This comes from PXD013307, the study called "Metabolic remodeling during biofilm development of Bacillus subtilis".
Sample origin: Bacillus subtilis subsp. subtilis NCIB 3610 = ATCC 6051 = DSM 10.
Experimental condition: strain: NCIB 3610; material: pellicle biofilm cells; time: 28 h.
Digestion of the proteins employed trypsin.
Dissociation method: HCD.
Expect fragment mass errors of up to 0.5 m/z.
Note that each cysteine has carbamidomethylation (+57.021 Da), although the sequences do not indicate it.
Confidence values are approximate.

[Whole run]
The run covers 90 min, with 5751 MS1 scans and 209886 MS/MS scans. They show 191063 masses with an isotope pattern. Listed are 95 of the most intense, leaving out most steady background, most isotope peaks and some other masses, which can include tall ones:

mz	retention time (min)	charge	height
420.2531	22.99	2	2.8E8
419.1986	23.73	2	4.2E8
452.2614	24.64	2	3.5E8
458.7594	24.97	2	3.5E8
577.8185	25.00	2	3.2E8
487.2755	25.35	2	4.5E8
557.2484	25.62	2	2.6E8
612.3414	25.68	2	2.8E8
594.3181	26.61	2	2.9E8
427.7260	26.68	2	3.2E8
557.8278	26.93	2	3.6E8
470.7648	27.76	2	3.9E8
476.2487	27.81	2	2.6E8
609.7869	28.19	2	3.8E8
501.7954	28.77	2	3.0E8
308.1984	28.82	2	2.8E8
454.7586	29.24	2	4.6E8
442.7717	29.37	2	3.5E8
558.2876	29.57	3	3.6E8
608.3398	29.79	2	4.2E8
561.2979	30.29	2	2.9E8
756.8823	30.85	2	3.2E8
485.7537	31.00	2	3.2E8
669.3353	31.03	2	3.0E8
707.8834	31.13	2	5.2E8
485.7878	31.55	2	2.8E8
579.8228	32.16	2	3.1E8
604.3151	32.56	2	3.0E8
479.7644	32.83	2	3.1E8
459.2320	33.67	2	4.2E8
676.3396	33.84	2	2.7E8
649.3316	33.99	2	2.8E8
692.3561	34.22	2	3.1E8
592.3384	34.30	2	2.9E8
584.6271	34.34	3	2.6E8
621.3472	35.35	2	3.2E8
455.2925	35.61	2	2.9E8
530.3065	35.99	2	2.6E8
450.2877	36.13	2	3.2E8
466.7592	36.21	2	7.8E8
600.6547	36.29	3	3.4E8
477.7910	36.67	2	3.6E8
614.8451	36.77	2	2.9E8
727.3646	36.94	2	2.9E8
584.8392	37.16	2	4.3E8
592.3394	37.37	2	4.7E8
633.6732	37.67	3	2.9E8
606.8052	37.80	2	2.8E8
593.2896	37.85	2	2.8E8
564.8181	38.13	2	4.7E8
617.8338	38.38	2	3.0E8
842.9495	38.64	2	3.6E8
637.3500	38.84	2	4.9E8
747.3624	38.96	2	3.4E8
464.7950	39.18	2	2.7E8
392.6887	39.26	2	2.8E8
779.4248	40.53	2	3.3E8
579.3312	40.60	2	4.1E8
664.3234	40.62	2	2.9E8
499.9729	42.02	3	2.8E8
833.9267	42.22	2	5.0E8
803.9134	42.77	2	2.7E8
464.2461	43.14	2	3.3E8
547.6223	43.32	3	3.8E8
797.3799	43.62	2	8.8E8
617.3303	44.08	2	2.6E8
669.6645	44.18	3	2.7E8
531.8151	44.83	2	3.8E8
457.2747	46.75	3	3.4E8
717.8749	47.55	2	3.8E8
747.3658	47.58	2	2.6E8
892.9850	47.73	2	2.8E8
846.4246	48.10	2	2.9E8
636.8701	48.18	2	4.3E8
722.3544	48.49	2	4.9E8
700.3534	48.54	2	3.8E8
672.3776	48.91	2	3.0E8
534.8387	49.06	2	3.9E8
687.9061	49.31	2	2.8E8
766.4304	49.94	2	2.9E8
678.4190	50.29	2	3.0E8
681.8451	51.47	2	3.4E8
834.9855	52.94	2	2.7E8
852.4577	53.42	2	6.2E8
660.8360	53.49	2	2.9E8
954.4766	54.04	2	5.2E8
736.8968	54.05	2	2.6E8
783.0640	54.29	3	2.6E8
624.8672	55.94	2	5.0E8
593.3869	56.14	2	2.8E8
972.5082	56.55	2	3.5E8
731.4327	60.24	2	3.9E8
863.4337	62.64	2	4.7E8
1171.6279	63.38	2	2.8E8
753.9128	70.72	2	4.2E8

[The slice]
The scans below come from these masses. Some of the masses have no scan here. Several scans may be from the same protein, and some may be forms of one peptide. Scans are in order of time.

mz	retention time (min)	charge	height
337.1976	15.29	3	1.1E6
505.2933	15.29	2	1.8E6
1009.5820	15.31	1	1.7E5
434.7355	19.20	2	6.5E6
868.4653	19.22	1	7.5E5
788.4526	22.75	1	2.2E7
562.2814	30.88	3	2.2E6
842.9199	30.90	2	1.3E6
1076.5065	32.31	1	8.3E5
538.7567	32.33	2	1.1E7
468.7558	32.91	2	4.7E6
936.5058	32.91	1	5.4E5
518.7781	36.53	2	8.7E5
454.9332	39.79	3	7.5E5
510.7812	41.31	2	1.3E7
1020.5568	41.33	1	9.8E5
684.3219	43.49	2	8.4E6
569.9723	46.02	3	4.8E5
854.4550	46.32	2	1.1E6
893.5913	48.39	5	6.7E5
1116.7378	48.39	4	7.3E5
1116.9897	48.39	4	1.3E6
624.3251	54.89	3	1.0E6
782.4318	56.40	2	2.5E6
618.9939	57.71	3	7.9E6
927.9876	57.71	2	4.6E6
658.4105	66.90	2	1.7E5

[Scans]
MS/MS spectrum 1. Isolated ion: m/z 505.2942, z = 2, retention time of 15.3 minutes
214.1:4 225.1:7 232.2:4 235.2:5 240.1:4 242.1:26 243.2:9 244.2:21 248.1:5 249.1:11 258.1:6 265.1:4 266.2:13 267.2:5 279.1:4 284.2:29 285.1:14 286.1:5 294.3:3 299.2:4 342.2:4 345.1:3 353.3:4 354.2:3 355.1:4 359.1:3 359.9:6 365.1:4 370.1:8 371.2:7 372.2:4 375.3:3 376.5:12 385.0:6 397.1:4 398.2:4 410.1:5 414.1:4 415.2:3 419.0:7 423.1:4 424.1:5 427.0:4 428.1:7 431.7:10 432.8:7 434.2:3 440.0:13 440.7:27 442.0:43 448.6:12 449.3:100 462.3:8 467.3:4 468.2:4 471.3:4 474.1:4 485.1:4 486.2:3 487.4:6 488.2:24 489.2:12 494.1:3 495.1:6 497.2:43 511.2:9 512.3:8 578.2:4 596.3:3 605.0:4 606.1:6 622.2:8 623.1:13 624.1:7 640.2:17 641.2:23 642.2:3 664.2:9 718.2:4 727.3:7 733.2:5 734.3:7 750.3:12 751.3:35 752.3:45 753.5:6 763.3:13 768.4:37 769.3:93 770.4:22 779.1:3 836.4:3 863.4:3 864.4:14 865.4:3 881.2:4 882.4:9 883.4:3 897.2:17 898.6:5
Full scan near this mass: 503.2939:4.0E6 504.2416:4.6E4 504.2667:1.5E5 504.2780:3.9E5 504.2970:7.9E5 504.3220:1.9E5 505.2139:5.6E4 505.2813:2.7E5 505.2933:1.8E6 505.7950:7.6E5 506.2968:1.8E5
What it could be:
* IKQENIHK, 99%
Fragment ions: y2 284.2; y3 397.1; y4 511.2; y5 640.2; y6 768.4; b2 242.1; b3 370.1; b7 863.4; y2-18 266.2; y6-18 750.3; b2-17 225.1; b3-17 353.3; b5-17 596.3; a2 214.1; a3 342.2; parent-17^2+ 497.2

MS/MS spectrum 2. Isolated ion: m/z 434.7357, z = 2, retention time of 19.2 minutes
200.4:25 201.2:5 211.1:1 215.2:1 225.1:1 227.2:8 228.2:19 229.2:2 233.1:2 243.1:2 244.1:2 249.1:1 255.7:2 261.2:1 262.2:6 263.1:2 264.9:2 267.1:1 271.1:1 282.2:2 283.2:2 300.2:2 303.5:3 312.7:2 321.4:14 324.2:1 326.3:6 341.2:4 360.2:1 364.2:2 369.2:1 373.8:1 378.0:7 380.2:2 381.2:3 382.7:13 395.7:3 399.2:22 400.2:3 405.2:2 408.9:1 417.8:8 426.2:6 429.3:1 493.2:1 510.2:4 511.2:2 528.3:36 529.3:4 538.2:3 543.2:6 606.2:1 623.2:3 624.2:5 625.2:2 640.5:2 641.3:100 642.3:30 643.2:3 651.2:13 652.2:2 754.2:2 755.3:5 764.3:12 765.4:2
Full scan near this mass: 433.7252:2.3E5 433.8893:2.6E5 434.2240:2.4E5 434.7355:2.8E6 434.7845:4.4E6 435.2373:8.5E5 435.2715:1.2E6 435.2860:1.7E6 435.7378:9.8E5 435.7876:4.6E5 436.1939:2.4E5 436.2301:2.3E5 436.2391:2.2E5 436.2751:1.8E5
What it could be:
* NILEHSR, 99%
Fragment ions: y2 262.2; y3 399.2; y4 528.3; y5 641.3; y5^2+ 321.4; b2 228.2; b3 341.2; y2-18 244.1; y3-18 381.2; y4-18 510.2; y3 M+1 400.2; y4 M+1 529.3; y5 M+1 642.3

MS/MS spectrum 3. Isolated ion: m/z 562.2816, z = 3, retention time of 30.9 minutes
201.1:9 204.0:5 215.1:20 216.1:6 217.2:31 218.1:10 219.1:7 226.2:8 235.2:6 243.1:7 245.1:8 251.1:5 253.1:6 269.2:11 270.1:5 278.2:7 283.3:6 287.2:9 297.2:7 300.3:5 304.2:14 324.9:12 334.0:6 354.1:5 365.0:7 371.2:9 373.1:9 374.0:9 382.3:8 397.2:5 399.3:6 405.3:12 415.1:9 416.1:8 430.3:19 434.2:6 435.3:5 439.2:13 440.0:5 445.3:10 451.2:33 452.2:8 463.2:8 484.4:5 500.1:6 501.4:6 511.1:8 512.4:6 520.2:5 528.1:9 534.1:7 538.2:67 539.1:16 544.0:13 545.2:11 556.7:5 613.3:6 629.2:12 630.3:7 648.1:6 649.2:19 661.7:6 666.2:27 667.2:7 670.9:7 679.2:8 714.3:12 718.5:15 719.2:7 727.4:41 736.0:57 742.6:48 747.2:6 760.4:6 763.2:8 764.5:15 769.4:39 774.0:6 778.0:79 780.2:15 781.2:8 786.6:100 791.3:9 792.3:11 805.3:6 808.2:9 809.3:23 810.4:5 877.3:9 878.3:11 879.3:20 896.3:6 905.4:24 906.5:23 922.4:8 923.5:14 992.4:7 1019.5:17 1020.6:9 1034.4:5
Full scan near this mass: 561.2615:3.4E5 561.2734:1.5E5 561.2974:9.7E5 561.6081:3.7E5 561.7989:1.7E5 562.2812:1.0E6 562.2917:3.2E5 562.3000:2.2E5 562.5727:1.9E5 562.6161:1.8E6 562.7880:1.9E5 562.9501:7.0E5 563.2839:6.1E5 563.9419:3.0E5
What it could be:
* ITLREEYNQSFER, 99%
Fragment ions: y2 304.2; y3 451.2; y4 538.2; y5 666.2; y6 780.2; y10^2+ 679.2; y11^2+ 736.0; y12^2+ 786.6; b2 215.1; b4 484.4; b5 613.3; b7 905.4; b8 1019.5; y2-17 287.2; y4-18 520.2; y5-17 649.2; a3 300.3; y3 M+1 452.2; y4 M+1 539.1; y5 M+1 667.2; y6 M+1 781.2; b8 M+1 1020.6

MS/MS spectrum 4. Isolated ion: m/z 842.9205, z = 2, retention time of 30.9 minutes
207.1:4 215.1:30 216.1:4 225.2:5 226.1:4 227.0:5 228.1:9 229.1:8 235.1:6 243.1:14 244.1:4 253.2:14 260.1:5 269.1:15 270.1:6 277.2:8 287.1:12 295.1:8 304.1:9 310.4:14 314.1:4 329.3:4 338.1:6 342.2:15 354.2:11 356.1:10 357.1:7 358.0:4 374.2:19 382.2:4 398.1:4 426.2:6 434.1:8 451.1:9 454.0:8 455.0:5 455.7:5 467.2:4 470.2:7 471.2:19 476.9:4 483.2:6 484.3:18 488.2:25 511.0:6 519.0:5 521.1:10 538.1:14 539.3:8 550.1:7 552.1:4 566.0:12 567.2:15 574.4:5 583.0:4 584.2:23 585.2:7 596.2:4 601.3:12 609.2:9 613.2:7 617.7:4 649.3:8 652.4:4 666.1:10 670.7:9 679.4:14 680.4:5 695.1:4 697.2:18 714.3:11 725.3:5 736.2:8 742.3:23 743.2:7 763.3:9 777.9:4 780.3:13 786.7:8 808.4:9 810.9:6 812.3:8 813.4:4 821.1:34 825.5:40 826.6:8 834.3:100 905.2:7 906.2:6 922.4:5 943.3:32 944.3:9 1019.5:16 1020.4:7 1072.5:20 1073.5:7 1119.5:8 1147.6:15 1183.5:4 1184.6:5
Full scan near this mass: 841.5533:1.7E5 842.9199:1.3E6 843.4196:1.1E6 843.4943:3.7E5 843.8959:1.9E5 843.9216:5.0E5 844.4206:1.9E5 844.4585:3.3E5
The same neutral mass as scan 3, at another charge and at about the same time. The peaks in common include scan 3's b5, b8, y2, y3, y4, y5, y6 and y10^2+.
What it could be:
* ITLREEYNQSFER, 99%
Fragment ions: y2 304.1; y3 451.1; y4 538.1; y5 666.1; y6 780.3; y7 943.3; y8 1072.5; y9^2+ 601.3; y10^2+ 679.4; b2 215.1; b4 484.3; b5 613.2; b6 742.3; b8 1019.5; b9 1147.6; y2-17 287.1; y3-17 434.1; y4-17 521.1; y5-17 649.3; y6-17 763.3; y9-18 1183.5; b3-18 310.4; b4-17 467.2; b5-17 596.2; b6-17 725.3; parent-18^2+ 834.3; b6 M+1 743.2; y7 M+1 944.3; b8 M+1 1020.4; y8 M+1 1073.5

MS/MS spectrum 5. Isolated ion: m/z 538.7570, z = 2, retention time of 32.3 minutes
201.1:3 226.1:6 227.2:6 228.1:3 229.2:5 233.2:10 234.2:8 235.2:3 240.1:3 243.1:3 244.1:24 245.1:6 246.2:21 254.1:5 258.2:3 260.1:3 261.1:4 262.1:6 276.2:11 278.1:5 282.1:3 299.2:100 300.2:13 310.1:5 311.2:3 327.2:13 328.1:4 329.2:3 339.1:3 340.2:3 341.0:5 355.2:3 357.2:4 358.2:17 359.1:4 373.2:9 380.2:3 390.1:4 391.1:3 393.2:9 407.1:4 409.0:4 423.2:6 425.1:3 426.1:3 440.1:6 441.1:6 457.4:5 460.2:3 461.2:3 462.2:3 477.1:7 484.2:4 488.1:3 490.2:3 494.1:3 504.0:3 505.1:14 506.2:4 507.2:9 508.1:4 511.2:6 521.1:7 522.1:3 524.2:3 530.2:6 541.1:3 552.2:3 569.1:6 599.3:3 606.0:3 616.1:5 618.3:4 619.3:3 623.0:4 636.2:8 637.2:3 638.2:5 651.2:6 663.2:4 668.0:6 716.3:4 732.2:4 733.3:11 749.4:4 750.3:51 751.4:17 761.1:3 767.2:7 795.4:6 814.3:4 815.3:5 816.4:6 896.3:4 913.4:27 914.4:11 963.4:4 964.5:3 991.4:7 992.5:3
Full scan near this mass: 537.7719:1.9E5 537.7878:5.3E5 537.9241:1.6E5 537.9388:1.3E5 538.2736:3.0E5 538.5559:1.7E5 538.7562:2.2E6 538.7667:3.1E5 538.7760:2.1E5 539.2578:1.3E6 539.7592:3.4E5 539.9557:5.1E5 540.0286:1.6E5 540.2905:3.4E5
What it could be:
* YYNENFKV, 99%
Fragment ions: y2 246.2; y3 393.2; y4 507.2; y6 750.3; y7 913.4; b2 327.2; b3 441.1; y5-18 618.3; y6-17 733.3; b4-18 552.2; a2 299.2; y4 M+1 508.1; y6 M+1 751.4; y7 M+1 914.4

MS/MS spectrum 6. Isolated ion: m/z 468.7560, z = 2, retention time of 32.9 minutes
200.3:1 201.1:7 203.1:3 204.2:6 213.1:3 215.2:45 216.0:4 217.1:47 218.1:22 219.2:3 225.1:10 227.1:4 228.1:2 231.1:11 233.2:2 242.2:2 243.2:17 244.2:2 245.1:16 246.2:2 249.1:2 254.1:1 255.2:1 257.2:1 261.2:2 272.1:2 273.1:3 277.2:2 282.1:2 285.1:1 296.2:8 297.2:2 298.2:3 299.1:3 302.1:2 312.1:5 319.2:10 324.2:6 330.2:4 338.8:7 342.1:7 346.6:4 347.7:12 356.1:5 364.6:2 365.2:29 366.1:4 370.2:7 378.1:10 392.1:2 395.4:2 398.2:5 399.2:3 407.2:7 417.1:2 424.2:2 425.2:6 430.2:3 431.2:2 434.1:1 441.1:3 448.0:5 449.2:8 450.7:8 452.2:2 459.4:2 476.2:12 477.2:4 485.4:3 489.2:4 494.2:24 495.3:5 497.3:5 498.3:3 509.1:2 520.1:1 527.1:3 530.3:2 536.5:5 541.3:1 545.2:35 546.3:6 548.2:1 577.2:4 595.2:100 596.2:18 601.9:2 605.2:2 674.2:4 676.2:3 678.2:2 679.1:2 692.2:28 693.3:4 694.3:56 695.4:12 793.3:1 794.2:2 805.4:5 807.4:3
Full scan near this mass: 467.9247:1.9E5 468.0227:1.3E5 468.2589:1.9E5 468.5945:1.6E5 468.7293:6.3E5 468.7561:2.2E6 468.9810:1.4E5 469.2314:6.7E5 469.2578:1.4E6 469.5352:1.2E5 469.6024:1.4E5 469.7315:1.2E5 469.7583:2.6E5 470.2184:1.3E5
What it could be:
* ELVTEFAK, 99%
Fragment ions: y2 218.1; y3 365.2; y4 494.2; y5 595.2; y6 694.3; y6^2+ 347.7; y7 807.4; b2 243.2; b3 342.1; y2-17 201.1; y4-18 476.2; b2-18 225.1; b3-18 324.2; b4-18 425.2; a2 215.2; y3 M+1 366.1; y4 M+1 495.3; y5 M+1 596.2; y6 M+1 695.4

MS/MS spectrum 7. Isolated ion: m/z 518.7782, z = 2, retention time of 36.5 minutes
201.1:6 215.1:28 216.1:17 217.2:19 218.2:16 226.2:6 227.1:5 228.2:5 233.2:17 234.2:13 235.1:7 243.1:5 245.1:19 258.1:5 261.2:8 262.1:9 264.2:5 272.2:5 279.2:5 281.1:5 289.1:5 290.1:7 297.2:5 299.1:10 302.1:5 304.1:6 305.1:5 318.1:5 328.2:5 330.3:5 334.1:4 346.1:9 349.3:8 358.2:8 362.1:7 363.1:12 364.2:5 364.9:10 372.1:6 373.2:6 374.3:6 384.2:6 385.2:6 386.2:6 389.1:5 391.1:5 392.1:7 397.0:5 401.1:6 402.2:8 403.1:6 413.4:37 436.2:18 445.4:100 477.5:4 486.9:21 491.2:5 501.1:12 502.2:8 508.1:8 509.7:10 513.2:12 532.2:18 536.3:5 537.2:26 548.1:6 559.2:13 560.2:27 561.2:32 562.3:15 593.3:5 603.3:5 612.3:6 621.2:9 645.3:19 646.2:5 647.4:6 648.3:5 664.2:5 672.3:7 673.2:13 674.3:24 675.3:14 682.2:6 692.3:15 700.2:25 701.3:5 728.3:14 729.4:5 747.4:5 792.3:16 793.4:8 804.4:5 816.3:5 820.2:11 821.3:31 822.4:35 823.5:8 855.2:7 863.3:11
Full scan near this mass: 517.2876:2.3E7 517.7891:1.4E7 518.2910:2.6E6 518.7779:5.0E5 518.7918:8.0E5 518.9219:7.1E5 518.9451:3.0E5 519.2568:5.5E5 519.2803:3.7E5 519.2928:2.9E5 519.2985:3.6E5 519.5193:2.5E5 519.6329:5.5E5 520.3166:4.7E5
What it could be:
* FPM(+15.99)ISVGAAK, 99%
Fragment ions: y3 289.1; y4 346.1; y6 532.2; y7 645.3; y8 792.3; b2 245.1; b3 392.1; y2-17 201.1; y3-17 272.2; b6-18 673.2; a2 217.2; y5 or y9^2+ 445.4; parent-18^2+ 509.7; y7 M+1 646.2; y8 M+1 793.4

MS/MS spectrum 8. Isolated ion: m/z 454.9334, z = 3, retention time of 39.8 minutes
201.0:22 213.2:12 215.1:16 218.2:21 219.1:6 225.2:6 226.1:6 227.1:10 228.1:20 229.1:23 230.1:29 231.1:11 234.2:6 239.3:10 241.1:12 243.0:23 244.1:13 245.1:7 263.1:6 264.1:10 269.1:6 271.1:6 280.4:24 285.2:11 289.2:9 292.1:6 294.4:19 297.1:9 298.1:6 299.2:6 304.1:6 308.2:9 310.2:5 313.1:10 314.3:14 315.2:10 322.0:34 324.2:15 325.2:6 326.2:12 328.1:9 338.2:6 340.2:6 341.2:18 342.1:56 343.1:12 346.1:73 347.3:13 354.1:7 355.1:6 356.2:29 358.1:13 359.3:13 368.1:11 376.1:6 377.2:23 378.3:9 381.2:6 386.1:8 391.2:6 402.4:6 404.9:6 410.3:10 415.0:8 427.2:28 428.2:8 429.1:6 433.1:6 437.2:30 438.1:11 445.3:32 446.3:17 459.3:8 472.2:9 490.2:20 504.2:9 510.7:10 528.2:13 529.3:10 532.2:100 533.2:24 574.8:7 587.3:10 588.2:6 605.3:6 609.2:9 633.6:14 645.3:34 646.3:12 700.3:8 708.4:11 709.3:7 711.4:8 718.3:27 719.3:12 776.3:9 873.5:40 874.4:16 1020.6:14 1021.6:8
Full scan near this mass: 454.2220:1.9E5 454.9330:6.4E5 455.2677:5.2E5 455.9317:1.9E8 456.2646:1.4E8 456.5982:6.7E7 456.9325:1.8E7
Relative to scan 7, this peptide measures about 326.24 Da heavier. Recurring here: that scan's y3, y4, y6 and y7. Shifted by that mass: that scan's b3 to 718.3 (b6 here).
What it could be:
* ITKFPMISVGAAK, 99%
Fragment ions: y2 218.2; y3 289.2; y4 346.1; y5 445.3; y6 532.2; y7 645.3; y9 873.5; y9^2+ 437.2; y10 1020.6; y10^2+ 510.7; y11^2+ 574.8; b2 215.1; b4 490.2; b5 587.3; b5^2+ 294.4; b6 718.3; y3-18 271.1; y4-18 328.1; y5-18 427.2; b4-18 472.2; y6 M+1 533.2; y7 M+1 646.3; b6 M+1 719.3; y9 M+1 874.4; y10 M+1 1021.6

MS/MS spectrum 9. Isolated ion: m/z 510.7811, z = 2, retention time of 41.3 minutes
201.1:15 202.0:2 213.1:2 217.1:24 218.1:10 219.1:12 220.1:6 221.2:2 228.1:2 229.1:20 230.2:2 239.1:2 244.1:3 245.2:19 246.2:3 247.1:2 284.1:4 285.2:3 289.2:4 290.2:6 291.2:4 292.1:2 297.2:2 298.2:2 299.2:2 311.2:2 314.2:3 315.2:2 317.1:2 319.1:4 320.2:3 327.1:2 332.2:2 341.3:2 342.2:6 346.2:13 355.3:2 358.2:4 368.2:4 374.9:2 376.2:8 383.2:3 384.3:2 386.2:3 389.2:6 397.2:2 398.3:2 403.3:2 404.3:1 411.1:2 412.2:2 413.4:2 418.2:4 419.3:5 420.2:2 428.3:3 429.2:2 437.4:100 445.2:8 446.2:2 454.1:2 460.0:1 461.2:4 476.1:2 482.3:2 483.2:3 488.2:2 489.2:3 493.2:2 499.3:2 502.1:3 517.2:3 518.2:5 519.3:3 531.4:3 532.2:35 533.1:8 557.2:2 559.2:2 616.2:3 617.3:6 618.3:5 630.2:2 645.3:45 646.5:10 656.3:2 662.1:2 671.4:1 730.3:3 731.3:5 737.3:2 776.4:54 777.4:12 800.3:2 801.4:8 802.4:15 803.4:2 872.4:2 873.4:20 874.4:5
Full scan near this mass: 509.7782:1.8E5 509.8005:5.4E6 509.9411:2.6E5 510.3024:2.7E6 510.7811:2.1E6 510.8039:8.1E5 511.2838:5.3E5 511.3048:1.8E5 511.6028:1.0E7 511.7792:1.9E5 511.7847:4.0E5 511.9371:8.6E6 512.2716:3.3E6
Against scan 7, the neutral mass is about 15.99 Da lighter. The peaks in common include scan 7's b2, y3, y4, y6 and y7. Moved by the same mass: that scan's b3 to 376.2, y8 to 776.4.
What it could be:
* FPMISVGAAK, 99%
Fragment ions: y2 218.1; y3 289.2; y4 346.2; y5 445.2; y6 532.2; y7 645.3; y8 776.4; y9 873.4; y9^2+ 437.4; b2 245.2; b3 376.2; b4 489.2; b9 874.4; y2-17 201.1; b3-18 358.2; a2 217.1; a4 461.2; y5 M+1 446.2; y6 M+1 533.1; y7 M+1 646.5; y8 M+1 777.4

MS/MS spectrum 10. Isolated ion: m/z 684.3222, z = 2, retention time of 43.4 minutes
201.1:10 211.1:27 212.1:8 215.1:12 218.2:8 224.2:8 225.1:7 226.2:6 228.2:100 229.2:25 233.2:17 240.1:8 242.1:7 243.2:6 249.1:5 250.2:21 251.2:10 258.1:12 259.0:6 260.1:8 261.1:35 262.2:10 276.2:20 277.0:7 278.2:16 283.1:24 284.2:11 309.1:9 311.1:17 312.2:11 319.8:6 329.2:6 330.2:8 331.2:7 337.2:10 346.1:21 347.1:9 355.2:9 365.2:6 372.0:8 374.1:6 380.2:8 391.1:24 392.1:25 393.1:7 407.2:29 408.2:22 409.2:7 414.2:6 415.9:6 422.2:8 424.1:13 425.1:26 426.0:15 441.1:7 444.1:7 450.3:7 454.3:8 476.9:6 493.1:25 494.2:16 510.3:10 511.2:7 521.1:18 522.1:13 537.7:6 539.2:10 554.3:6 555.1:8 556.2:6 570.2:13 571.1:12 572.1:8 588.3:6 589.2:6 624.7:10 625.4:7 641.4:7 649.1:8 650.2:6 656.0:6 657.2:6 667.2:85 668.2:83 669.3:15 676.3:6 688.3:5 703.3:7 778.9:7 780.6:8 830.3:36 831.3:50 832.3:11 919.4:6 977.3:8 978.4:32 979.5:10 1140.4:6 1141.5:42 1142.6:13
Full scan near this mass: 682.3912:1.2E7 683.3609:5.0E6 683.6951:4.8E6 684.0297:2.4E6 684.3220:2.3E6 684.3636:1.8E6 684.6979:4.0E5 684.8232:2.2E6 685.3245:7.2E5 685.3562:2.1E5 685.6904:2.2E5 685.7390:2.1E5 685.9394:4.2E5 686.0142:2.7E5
What it could be:
* INYFYPYMEK, 99%
Fragment ions: y2 276.2; y3 407.2; y4 570.2; y5 667.2; y6 830.3; b2 228.2; b3 391.1; b2-17 211.1; b3-17 374.1; b4-17 521.1; a4 510.3

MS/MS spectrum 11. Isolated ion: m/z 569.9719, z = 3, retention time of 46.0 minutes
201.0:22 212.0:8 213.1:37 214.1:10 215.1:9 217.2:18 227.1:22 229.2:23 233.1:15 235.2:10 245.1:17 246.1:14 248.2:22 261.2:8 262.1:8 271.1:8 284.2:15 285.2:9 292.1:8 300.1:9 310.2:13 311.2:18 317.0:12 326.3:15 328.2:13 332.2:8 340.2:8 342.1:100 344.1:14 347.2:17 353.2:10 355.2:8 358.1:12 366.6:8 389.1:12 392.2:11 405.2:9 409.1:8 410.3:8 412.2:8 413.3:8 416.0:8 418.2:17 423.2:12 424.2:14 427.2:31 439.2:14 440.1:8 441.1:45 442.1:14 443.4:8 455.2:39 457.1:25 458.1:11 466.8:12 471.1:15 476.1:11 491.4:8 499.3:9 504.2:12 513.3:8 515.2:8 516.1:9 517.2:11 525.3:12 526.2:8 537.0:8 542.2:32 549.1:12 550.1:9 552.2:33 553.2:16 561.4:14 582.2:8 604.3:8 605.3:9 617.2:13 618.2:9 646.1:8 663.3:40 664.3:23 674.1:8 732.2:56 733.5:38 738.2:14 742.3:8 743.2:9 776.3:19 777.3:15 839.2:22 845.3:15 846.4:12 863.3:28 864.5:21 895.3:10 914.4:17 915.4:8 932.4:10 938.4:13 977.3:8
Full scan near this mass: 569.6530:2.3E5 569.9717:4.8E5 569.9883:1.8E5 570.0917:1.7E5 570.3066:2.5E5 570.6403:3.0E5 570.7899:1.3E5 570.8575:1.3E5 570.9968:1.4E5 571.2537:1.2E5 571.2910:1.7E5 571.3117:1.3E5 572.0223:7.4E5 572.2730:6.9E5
What it could be:
* KYPDIDISLNMAVTK, 99%
Fragment ions: y2 248.2; y3 347.2; y4 418.2; y5 549.1; y6 663.3; y6^2+ 332.2; y7 776.3; y8 863.3; b2 292.1; b3 389.1; b4 504.2; b5 617.2; b6 732.2; b7 845.3; b8 932.4; b8^2+ 466.8; b7^2+ or y8-18^2+ 423.2; y6 M+1 664.3

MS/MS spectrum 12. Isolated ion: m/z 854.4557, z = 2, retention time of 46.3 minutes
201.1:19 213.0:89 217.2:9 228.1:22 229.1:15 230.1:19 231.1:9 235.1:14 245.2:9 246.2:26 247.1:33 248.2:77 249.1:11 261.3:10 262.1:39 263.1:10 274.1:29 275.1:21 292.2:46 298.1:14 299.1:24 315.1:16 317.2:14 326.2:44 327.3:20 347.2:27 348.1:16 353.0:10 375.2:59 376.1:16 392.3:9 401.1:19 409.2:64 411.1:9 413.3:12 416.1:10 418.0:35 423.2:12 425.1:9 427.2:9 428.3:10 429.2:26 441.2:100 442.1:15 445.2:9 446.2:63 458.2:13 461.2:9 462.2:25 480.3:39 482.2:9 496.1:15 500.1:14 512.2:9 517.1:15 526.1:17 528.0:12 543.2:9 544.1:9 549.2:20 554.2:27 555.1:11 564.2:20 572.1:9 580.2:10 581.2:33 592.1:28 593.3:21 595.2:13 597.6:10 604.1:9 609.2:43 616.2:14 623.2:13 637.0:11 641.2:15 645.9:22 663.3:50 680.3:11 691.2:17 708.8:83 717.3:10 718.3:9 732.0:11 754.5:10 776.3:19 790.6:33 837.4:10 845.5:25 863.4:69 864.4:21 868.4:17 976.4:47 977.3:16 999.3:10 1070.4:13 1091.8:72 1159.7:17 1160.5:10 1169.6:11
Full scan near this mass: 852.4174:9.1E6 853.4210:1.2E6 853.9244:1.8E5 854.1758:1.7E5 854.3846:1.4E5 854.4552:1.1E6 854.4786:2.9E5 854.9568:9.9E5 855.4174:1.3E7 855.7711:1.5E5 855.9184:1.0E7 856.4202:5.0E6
The same neutral mass as scan 11, at another charge and at about the same time. The peaks in common include that scan's b2, y2, y3, y4, y5, y6, y7 and y8.
What it could be:
* KYPDIDISLNMAVTK, 99%
Fragment ions: y2 248.2; y3 347.2; y4 418.0; y5 549.2; y6 663.3; y7 776.3; y8 863.4; y9 976.4; y10 1091.8; y13^2+ 708.8; y14^2+ 790.6; b2 292.2; b10 1159.7; y2-18 230.1; b2-18 274.1; y8 M+1 864.4; y9 M+1 977.3; b10 M+1 1160.5

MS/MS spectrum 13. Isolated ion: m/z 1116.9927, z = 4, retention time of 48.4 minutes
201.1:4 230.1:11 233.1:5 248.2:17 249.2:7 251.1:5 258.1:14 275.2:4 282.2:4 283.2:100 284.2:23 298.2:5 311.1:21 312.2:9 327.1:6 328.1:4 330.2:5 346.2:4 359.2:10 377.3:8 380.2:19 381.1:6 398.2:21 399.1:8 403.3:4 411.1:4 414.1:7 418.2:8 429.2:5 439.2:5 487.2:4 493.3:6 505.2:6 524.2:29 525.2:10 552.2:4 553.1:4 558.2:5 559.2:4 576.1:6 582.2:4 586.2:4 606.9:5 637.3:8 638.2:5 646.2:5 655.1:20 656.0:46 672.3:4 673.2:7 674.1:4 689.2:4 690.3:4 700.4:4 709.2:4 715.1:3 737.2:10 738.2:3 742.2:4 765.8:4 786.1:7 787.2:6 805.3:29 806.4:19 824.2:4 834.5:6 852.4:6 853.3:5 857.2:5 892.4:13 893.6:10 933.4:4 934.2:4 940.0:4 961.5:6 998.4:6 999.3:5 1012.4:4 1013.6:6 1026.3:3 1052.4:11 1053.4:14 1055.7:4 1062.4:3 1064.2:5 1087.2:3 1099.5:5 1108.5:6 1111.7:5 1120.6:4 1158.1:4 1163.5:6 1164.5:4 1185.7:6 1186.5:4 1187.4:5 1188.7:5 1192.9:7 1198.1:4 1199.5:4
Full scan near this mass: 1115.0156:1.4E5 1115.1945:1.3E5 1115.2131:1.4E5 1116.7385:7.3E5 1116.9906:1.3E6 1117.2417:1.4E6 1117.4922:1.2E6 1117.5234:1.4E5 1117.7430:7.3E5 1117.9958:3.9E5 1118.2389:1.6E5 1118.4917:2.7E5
What it could be:
* FYSLEDEDSLHCPGYDIVYHHDGEIYPCCSPAIFETK with an M+1 precursor, 90%
Fragment ions: y2 248.2; y3 377.3; y4 524.2; y5 637.3; y7 805.3; y8 892.4; y9 1052.4; b2 311.1; b3 398.2; b10 1199.5; y2-18 230.1; y3-18 359.2; b3-18 380.2; a2 283.2; b6-18 or y12^2+ 737.2; b3-18 M+1 381.1; y4 M+1 525.2; y7 M+1 806.4

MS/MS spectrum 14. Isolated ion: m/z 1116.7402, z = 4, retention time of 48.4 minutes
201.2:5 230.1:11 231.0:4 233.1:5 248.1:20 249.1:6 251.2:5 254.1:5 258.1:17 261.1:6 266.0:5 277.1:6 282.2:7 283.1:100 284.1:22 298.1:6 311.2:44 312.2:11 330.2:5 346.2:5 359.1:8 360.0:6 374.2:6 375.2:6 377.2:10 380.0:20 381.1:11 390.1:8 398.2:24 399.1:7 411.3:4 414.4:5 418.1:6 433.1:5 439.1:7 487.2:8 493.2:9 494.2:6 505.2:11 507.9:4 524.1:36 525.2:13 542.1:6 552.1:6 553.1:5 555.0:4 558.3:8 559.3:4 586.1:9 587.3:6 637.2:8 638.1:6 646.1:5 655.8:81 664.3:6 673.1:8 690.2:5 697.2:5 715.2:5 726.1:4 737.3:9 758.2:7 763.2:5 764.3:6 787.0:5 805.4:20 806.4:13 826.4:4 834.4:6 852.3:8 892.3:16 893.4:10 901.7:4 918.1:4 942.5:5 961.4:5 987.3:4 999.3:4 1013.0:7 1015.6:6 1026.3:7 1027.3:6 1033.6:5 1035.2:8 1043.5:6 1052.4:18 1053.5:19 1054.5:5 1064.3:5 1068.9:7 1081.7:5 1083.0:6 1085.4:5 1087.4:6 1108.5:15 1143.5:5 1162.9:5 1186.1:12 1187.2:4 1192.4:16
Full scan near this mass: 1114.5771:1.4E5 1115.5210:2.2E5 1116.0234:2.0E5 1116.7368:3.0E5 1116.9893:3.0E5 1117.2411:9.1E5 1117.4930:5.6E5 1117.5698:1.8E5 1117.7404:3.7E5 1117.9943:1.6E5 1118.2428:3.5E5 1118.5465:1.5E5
What it could be:
* FYSLEDEDSLHCPGYDIVYHHDGEIYPCCSPAIFETK, 90%
Fragment ions: y2 248.1; y3 377.2; y4 524.1; y5 637.2; y7 805.4; y8 892.3; y9 1052.4; b2 311.2; b3 398.2; b8 999.3; y2-18 230.1; y3-18 359.1; b3-18 380.0; b4-18 493.2; b6-18 737.3; a2 283.1; b3 M+1 399.1; y4 M+1 525.2; y8 M+1 893.4

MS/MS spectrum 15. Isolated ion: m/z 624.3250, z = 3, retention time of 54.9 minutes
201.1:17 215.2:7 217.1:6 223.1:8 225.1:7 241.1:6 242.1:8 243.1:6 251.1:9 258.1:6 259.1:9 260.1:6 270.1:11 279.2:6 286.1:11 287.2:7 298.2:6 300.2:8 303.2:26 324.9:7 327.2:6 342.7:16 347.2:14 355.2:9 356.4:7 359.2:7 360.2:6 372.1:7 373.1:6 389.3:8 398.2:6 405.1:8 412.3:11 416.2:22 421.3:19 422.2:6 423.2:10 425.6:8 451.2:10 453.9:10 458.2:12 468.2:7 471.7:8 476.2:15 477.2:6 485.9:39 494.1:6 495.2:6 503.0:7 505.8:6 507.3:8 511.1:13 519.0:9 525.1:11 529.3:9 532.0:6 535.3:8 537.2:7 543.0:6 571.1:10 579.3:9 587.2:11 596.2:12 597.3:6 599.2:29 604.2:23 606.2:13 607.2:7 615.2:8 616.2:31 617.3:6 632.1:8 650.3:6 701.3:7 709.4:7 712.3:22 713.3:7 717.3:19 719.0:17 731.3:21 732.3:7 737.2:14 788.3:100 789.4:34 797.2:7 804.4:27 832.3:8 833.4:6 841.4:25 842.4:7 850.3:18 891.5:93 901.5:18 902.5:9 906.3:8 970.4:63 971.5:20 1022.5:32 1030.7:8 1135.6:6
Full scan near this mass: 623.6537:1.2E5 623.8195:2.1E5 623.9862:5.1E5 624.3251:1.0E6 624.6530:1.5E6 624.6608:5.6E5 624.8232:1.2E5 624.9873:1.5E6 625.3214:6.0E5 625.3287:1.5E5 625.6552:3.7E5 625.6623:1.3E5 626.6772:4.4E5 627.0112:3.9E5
What it could be:
* M(+15.99)SNHILEELGDSILGVK, 99%
Fragment ions: y3 303.2; y4 416.2; y5 529.3; y6 616.2; y7 731.3; y8 788.3; y9 901.5; y9^2+ 451.2; b5 599.2; b6 712.3; b7 841.4; b7^2+ 421.3; b8 970.4; b8^2+ 485.9; y3-17 286.1; y4-18 398.2; b15-18^2+ 804.4; y6 M+1 617.3; y7 M+1 732.3; y8 M+1 789.4; b7 M+1 842.4; y9 M+1 902.5; b8 M+1 971.5

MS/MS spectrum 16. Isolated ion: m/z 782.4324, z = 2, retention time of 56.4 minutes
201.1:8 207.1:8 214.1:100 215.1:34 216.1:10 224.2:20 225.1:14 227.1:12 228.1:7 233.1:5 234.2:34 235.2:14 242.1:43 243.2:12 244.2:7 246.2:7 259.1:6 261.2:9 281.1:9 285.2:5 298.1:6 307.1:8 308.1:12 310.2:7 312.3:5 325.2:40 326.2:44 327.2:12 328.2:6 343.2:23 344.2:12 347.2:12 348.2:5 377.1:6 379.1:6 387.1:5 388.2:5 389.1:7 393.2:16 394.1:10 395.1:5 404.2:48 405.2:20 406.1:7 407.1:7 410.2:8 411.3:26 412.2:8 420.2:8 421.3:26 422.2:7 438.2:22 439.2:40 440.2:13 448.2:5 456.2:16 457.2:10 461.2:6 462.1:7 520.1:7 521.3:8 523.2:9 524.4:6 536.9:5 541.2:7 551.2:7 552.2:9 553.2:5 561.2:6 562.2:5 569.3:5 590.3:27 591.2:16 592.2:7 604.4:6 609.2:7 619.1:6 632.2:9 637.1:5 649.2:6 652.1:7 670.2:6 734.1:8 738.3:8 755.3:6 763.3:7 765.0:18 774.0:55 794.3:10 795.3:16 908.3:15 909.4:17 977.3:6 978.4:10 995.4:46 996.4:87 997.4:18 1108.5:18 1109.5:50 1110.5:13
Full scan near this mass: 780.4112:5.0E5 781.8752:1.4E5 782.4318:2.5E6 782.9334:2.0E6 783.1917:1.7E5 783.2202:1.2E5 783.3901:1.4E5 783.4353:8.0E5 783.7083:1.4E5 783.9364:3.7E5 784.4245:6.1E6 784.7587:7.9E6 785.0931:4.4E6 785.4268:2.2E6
What it could be:
* QITLISNGFWGLSK, 99%
Fragment ions: y2 234.2; y3 347.2; y4 404.2; y5 590.3; y7 794.3; y8 908.3; y9 995.4; y10 1108.5; b2 242.1; b3 343.2; b4 456.2; b5 569.3; y4-17 387.1; y9-17 978.4; b2-18 224.2; b3-18 325.2; b3-17 326.2; b4-18 438.2; b4-17 439.2; b5-18 551.2; b5-17 552.2; a2 214.1; a5 541.2; b4-17 M+1 440.2

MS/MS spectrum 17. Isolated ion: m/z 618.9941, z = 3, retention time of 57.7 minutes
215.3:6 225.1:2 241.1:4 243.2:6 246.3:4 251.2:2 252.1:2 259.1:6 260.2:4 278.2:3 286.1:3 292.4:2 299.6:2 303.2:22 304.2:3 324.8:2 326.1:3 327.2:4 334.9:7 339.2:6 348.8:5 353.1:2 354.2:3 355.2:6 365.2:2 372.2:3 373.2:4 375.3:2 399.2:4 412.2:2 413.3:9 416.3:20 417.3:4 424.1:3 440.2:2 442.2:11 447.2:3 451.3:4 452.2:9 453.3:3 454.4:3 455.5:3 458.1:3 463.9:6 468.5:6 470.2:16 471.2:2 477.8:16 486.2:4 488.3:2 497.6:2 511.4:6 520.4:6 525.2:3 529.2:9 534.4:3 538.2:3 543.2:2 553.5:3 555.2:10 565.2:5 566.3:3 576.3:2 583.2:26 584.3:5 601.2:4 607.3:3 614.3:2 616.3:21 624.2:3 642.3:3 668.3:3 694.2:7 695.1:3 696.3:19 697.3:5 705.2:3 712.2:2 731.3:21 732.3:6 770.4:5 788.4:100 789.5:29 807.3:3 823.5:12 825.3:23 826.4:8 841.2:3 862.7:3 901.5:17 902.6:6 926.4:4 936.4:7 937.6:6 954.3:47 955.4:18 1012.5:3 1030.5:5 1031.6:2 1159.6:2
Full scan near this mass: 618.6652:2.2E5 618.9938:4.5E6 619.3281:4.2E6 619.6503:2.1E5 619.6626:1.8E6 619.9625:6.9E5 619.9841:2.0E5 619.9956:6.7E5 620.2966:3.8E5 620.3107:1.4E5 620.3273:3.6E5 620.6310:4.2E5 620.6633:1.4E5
Compared with scan 15, this peptide measures about 15.99 Da lighter. The peaks in common include scan 15's y3, y4, y5, y6, y7, y8 and y9. Moved by the same mass, divided by the ion's charge: that scan's b5 to 583.2, b6 to 696.3, b7 to 825.3, b7^2+ to 413.3, b8 to 954.3.
What it could be:
* MSNHILEELGDSILGVK, 99%
Fragment ions: y3 303.2; y4 416.3; y5 529.2; y6 616.3; y7 731.3; y8 788.4; y9 901.5; y10 1030.5; y11 1159.6; b4 470.2; b5 583.2; b6 696.3; b7 825.3; b7^2+ 413.3; b8 954.3; b8^2+ 477.8; y3-17 286.1; y4-17 399.2; b5-18 565.2; b7-18 807.3; a5 555.2; a4 or y9-18^2+ 442.2; y4 M+1 417.3; b4 M+1 471.2; b5 M+1 584.3; b6 M+1 697.3; y7 M+1 732.3; y8 M+1 789.5; b7 M+1 826.4; y9 M+1 902.6; b8 M+1 955.4; y10 M+1 1031.6

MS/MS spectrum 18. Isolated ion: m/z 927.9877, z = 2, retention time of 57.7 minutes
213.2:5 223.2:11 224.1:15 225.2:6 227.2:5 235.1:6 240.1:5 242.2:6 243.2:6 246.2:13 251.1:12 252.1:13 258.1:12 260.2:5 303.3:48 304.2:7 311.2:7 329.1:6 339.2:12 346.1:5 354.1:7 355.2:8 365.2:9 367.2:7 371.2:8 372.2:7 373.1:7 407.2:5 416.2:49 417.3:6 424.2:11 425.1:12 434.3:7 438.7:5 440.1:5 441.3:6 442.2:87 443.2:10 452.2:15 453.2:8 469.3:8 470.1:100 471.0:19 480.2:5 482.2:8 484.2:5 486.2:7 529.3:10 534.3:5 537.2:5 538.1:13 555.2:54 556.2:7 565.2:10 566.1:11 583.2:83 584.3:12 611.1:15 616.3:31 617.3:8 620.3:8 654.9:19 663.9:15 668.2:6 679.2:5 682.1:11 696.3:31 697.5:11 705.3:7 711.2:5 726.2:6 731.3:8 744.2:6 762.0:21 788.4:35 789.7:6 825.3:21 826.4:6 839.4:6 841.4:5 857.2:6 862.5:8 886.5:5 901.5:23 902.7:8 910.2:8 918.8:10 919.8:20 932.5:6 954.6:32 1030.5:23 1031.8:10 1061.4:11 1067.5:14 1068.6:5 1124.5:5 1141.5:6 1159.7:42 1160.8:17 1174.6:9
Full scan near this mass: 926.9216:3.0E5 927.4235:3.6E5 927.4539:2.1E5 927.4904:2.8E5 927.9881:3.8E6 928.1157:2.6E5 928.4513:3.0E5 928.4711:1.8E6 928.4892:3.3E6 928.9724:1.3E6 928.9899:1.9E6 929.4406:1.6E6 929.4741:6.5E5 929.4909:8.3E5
Same neutral mass as scan 17, in a different charge state and at about the same time. The peaks in common include scan 17's y4, y5, y6, y7, y8, y9, y10 and y11.
What it could be:
* MSNHILEELGDSILGVK, 99%
Fragment ions: y2 246.2; y3 303.3; y4 416.2; y5 529.3; y6 616.3; y7 731.3; y8 788.4; y9 901.5; y10 1030.5; y11 1159.7; y14^2+ 762.0; b4 470.1; b5 583.2; b6 696.3; b7 825.3; b9 1067.5; b10 1124.5; b12^2+ 663.9; y11-18 1141.5; b4-18 452.2; b5-18 565.2; b5-17 566.1; b6-17 679.2; a5 555.2; a4 or y9-18^2+ 442.2; parent-18^2+ 918.8; y4 M+1 417.3; b4 M+1 471.0; b5 M+1 584.3; y6 M+1 617.3; b7 M+1 826.4; b9 M+1 1068.6; y11 M+1 1160.8

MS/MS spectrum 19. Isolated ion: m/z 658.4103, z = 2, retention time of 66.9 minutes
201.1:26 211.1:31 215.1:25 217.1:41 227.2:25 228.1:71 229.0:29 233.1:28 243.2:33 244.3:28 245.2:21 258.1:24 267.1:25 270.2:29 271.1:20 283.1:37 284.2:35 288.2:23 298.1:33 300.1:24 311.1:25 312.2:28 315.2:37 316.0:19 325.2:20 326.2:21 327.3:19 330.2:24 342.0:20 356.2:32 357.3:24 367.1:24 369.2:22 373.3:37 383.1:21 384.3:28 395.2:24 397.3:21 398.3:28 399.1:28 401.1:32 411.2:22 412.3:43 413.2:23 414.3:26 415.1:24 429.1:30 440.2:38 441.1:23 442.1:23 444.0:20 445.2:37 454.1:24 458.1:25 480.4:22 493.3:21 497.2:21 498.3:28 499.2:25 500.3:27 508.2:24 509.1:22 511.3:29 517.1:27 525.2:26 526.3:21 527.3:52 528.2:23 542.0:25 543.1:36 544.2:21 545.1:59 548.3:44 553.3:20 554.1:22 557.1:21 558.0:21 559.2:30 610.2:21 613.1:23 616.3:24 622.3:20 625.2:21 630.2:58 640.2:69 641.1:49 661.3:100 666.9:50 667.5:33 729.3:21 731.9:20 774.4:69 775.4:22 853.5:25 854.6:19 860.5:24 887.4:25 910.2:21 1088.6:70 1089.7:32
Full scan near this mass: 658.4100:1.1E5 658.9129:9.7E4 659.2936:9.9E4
What it could be:
* LNSNLLLFILR, 99%
Fragment ions: y2 288.2; y3 401.1; y4 548.3; y5 661.3; y6 774.4; y9 1088.6; y9^2+ 545.1; b2 228.1; b3 315.2; b4 429.1; y2-18 270.2; b4-18 411.2; y7 or a8 887.4; y6 M+1 775.4; y9 M+1 1089.7

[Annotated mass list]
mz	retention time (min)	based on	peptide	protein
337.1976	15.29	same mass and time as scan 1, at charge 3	IKQENIHK	yydG
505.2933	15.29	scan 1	IKQENIHK	yydG
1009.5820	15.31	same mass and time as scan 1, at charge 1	IKQENIHK	yydG
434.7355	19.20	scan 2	NILEHSR	yydG
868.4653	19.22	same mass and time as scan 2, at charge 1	NILEHSR	yydG
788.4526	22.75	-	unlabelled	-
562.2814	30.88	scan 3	ITLREEYNQSFER	yydG
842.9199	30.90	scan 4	ITLREEYNQSFER	yydG
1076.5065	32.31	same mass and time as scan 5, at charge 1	YYNENFKV	yydG
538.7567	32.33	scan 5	YYNENFKV	yydG
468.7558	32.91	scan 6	ELVTEFAK	yydG
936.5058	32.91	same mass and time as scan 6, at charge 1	ELVTEFAK	yydG
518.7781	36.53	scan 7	FPM(+15.99)ISVGAAK	yydG
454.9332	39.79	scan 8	ITKFPMISVGAAK	yydG
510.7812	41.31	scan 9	FPMISVGAAK	yydG
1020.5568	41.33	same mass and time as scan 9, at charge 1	FPMISVGAAK	yydG
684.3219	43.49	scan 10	INYFYPYMEK	yydG
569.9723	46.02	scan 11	KYPDIDISLNMAVTK	yydG
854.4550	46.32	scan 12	KYPDIDISLNMAVTK	yydG
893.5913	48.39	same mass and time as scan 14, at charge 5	FYSLEDEDSLHCPGYDIVYHHDGEIYPCCSPAIFETK	yydG
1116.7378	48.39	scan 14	FYSLEDEDSLHCPGYDIVYHHDGEIYPCCSPAIFETK	yydG
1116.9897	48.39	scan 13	FYSLEDEDSLHCPGYDIVYHHDGEIYPCCSPAIFETK with an M+1 precursor	yydG
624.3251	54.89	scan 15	M(+15.99)SNHILEELGDSILGVK	yydG
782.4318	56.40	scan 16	QITLISNGFWGLSK	yydG
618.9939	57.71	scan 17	MSNHILEELGDSILGVK	yydG
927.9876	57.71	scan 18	MSNHILEELGDSILGVK	yydG
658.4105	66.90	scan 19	LNSNLLLFILR	yydG

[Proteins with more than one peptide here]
- Scans 1, 2, 3, 4, 5, 6, 7, 8, 9, 10, 11, 12, 13, 14, 15, 16, 17, 18 and 19: 13 peptides of Putative peptide biosynthesis protein YydG (yydG, Q45595). These scans cover residues 40-47, 81-94, 131-152, 155-184, 187-244, 249-259 and 302-319 of its 319 residues.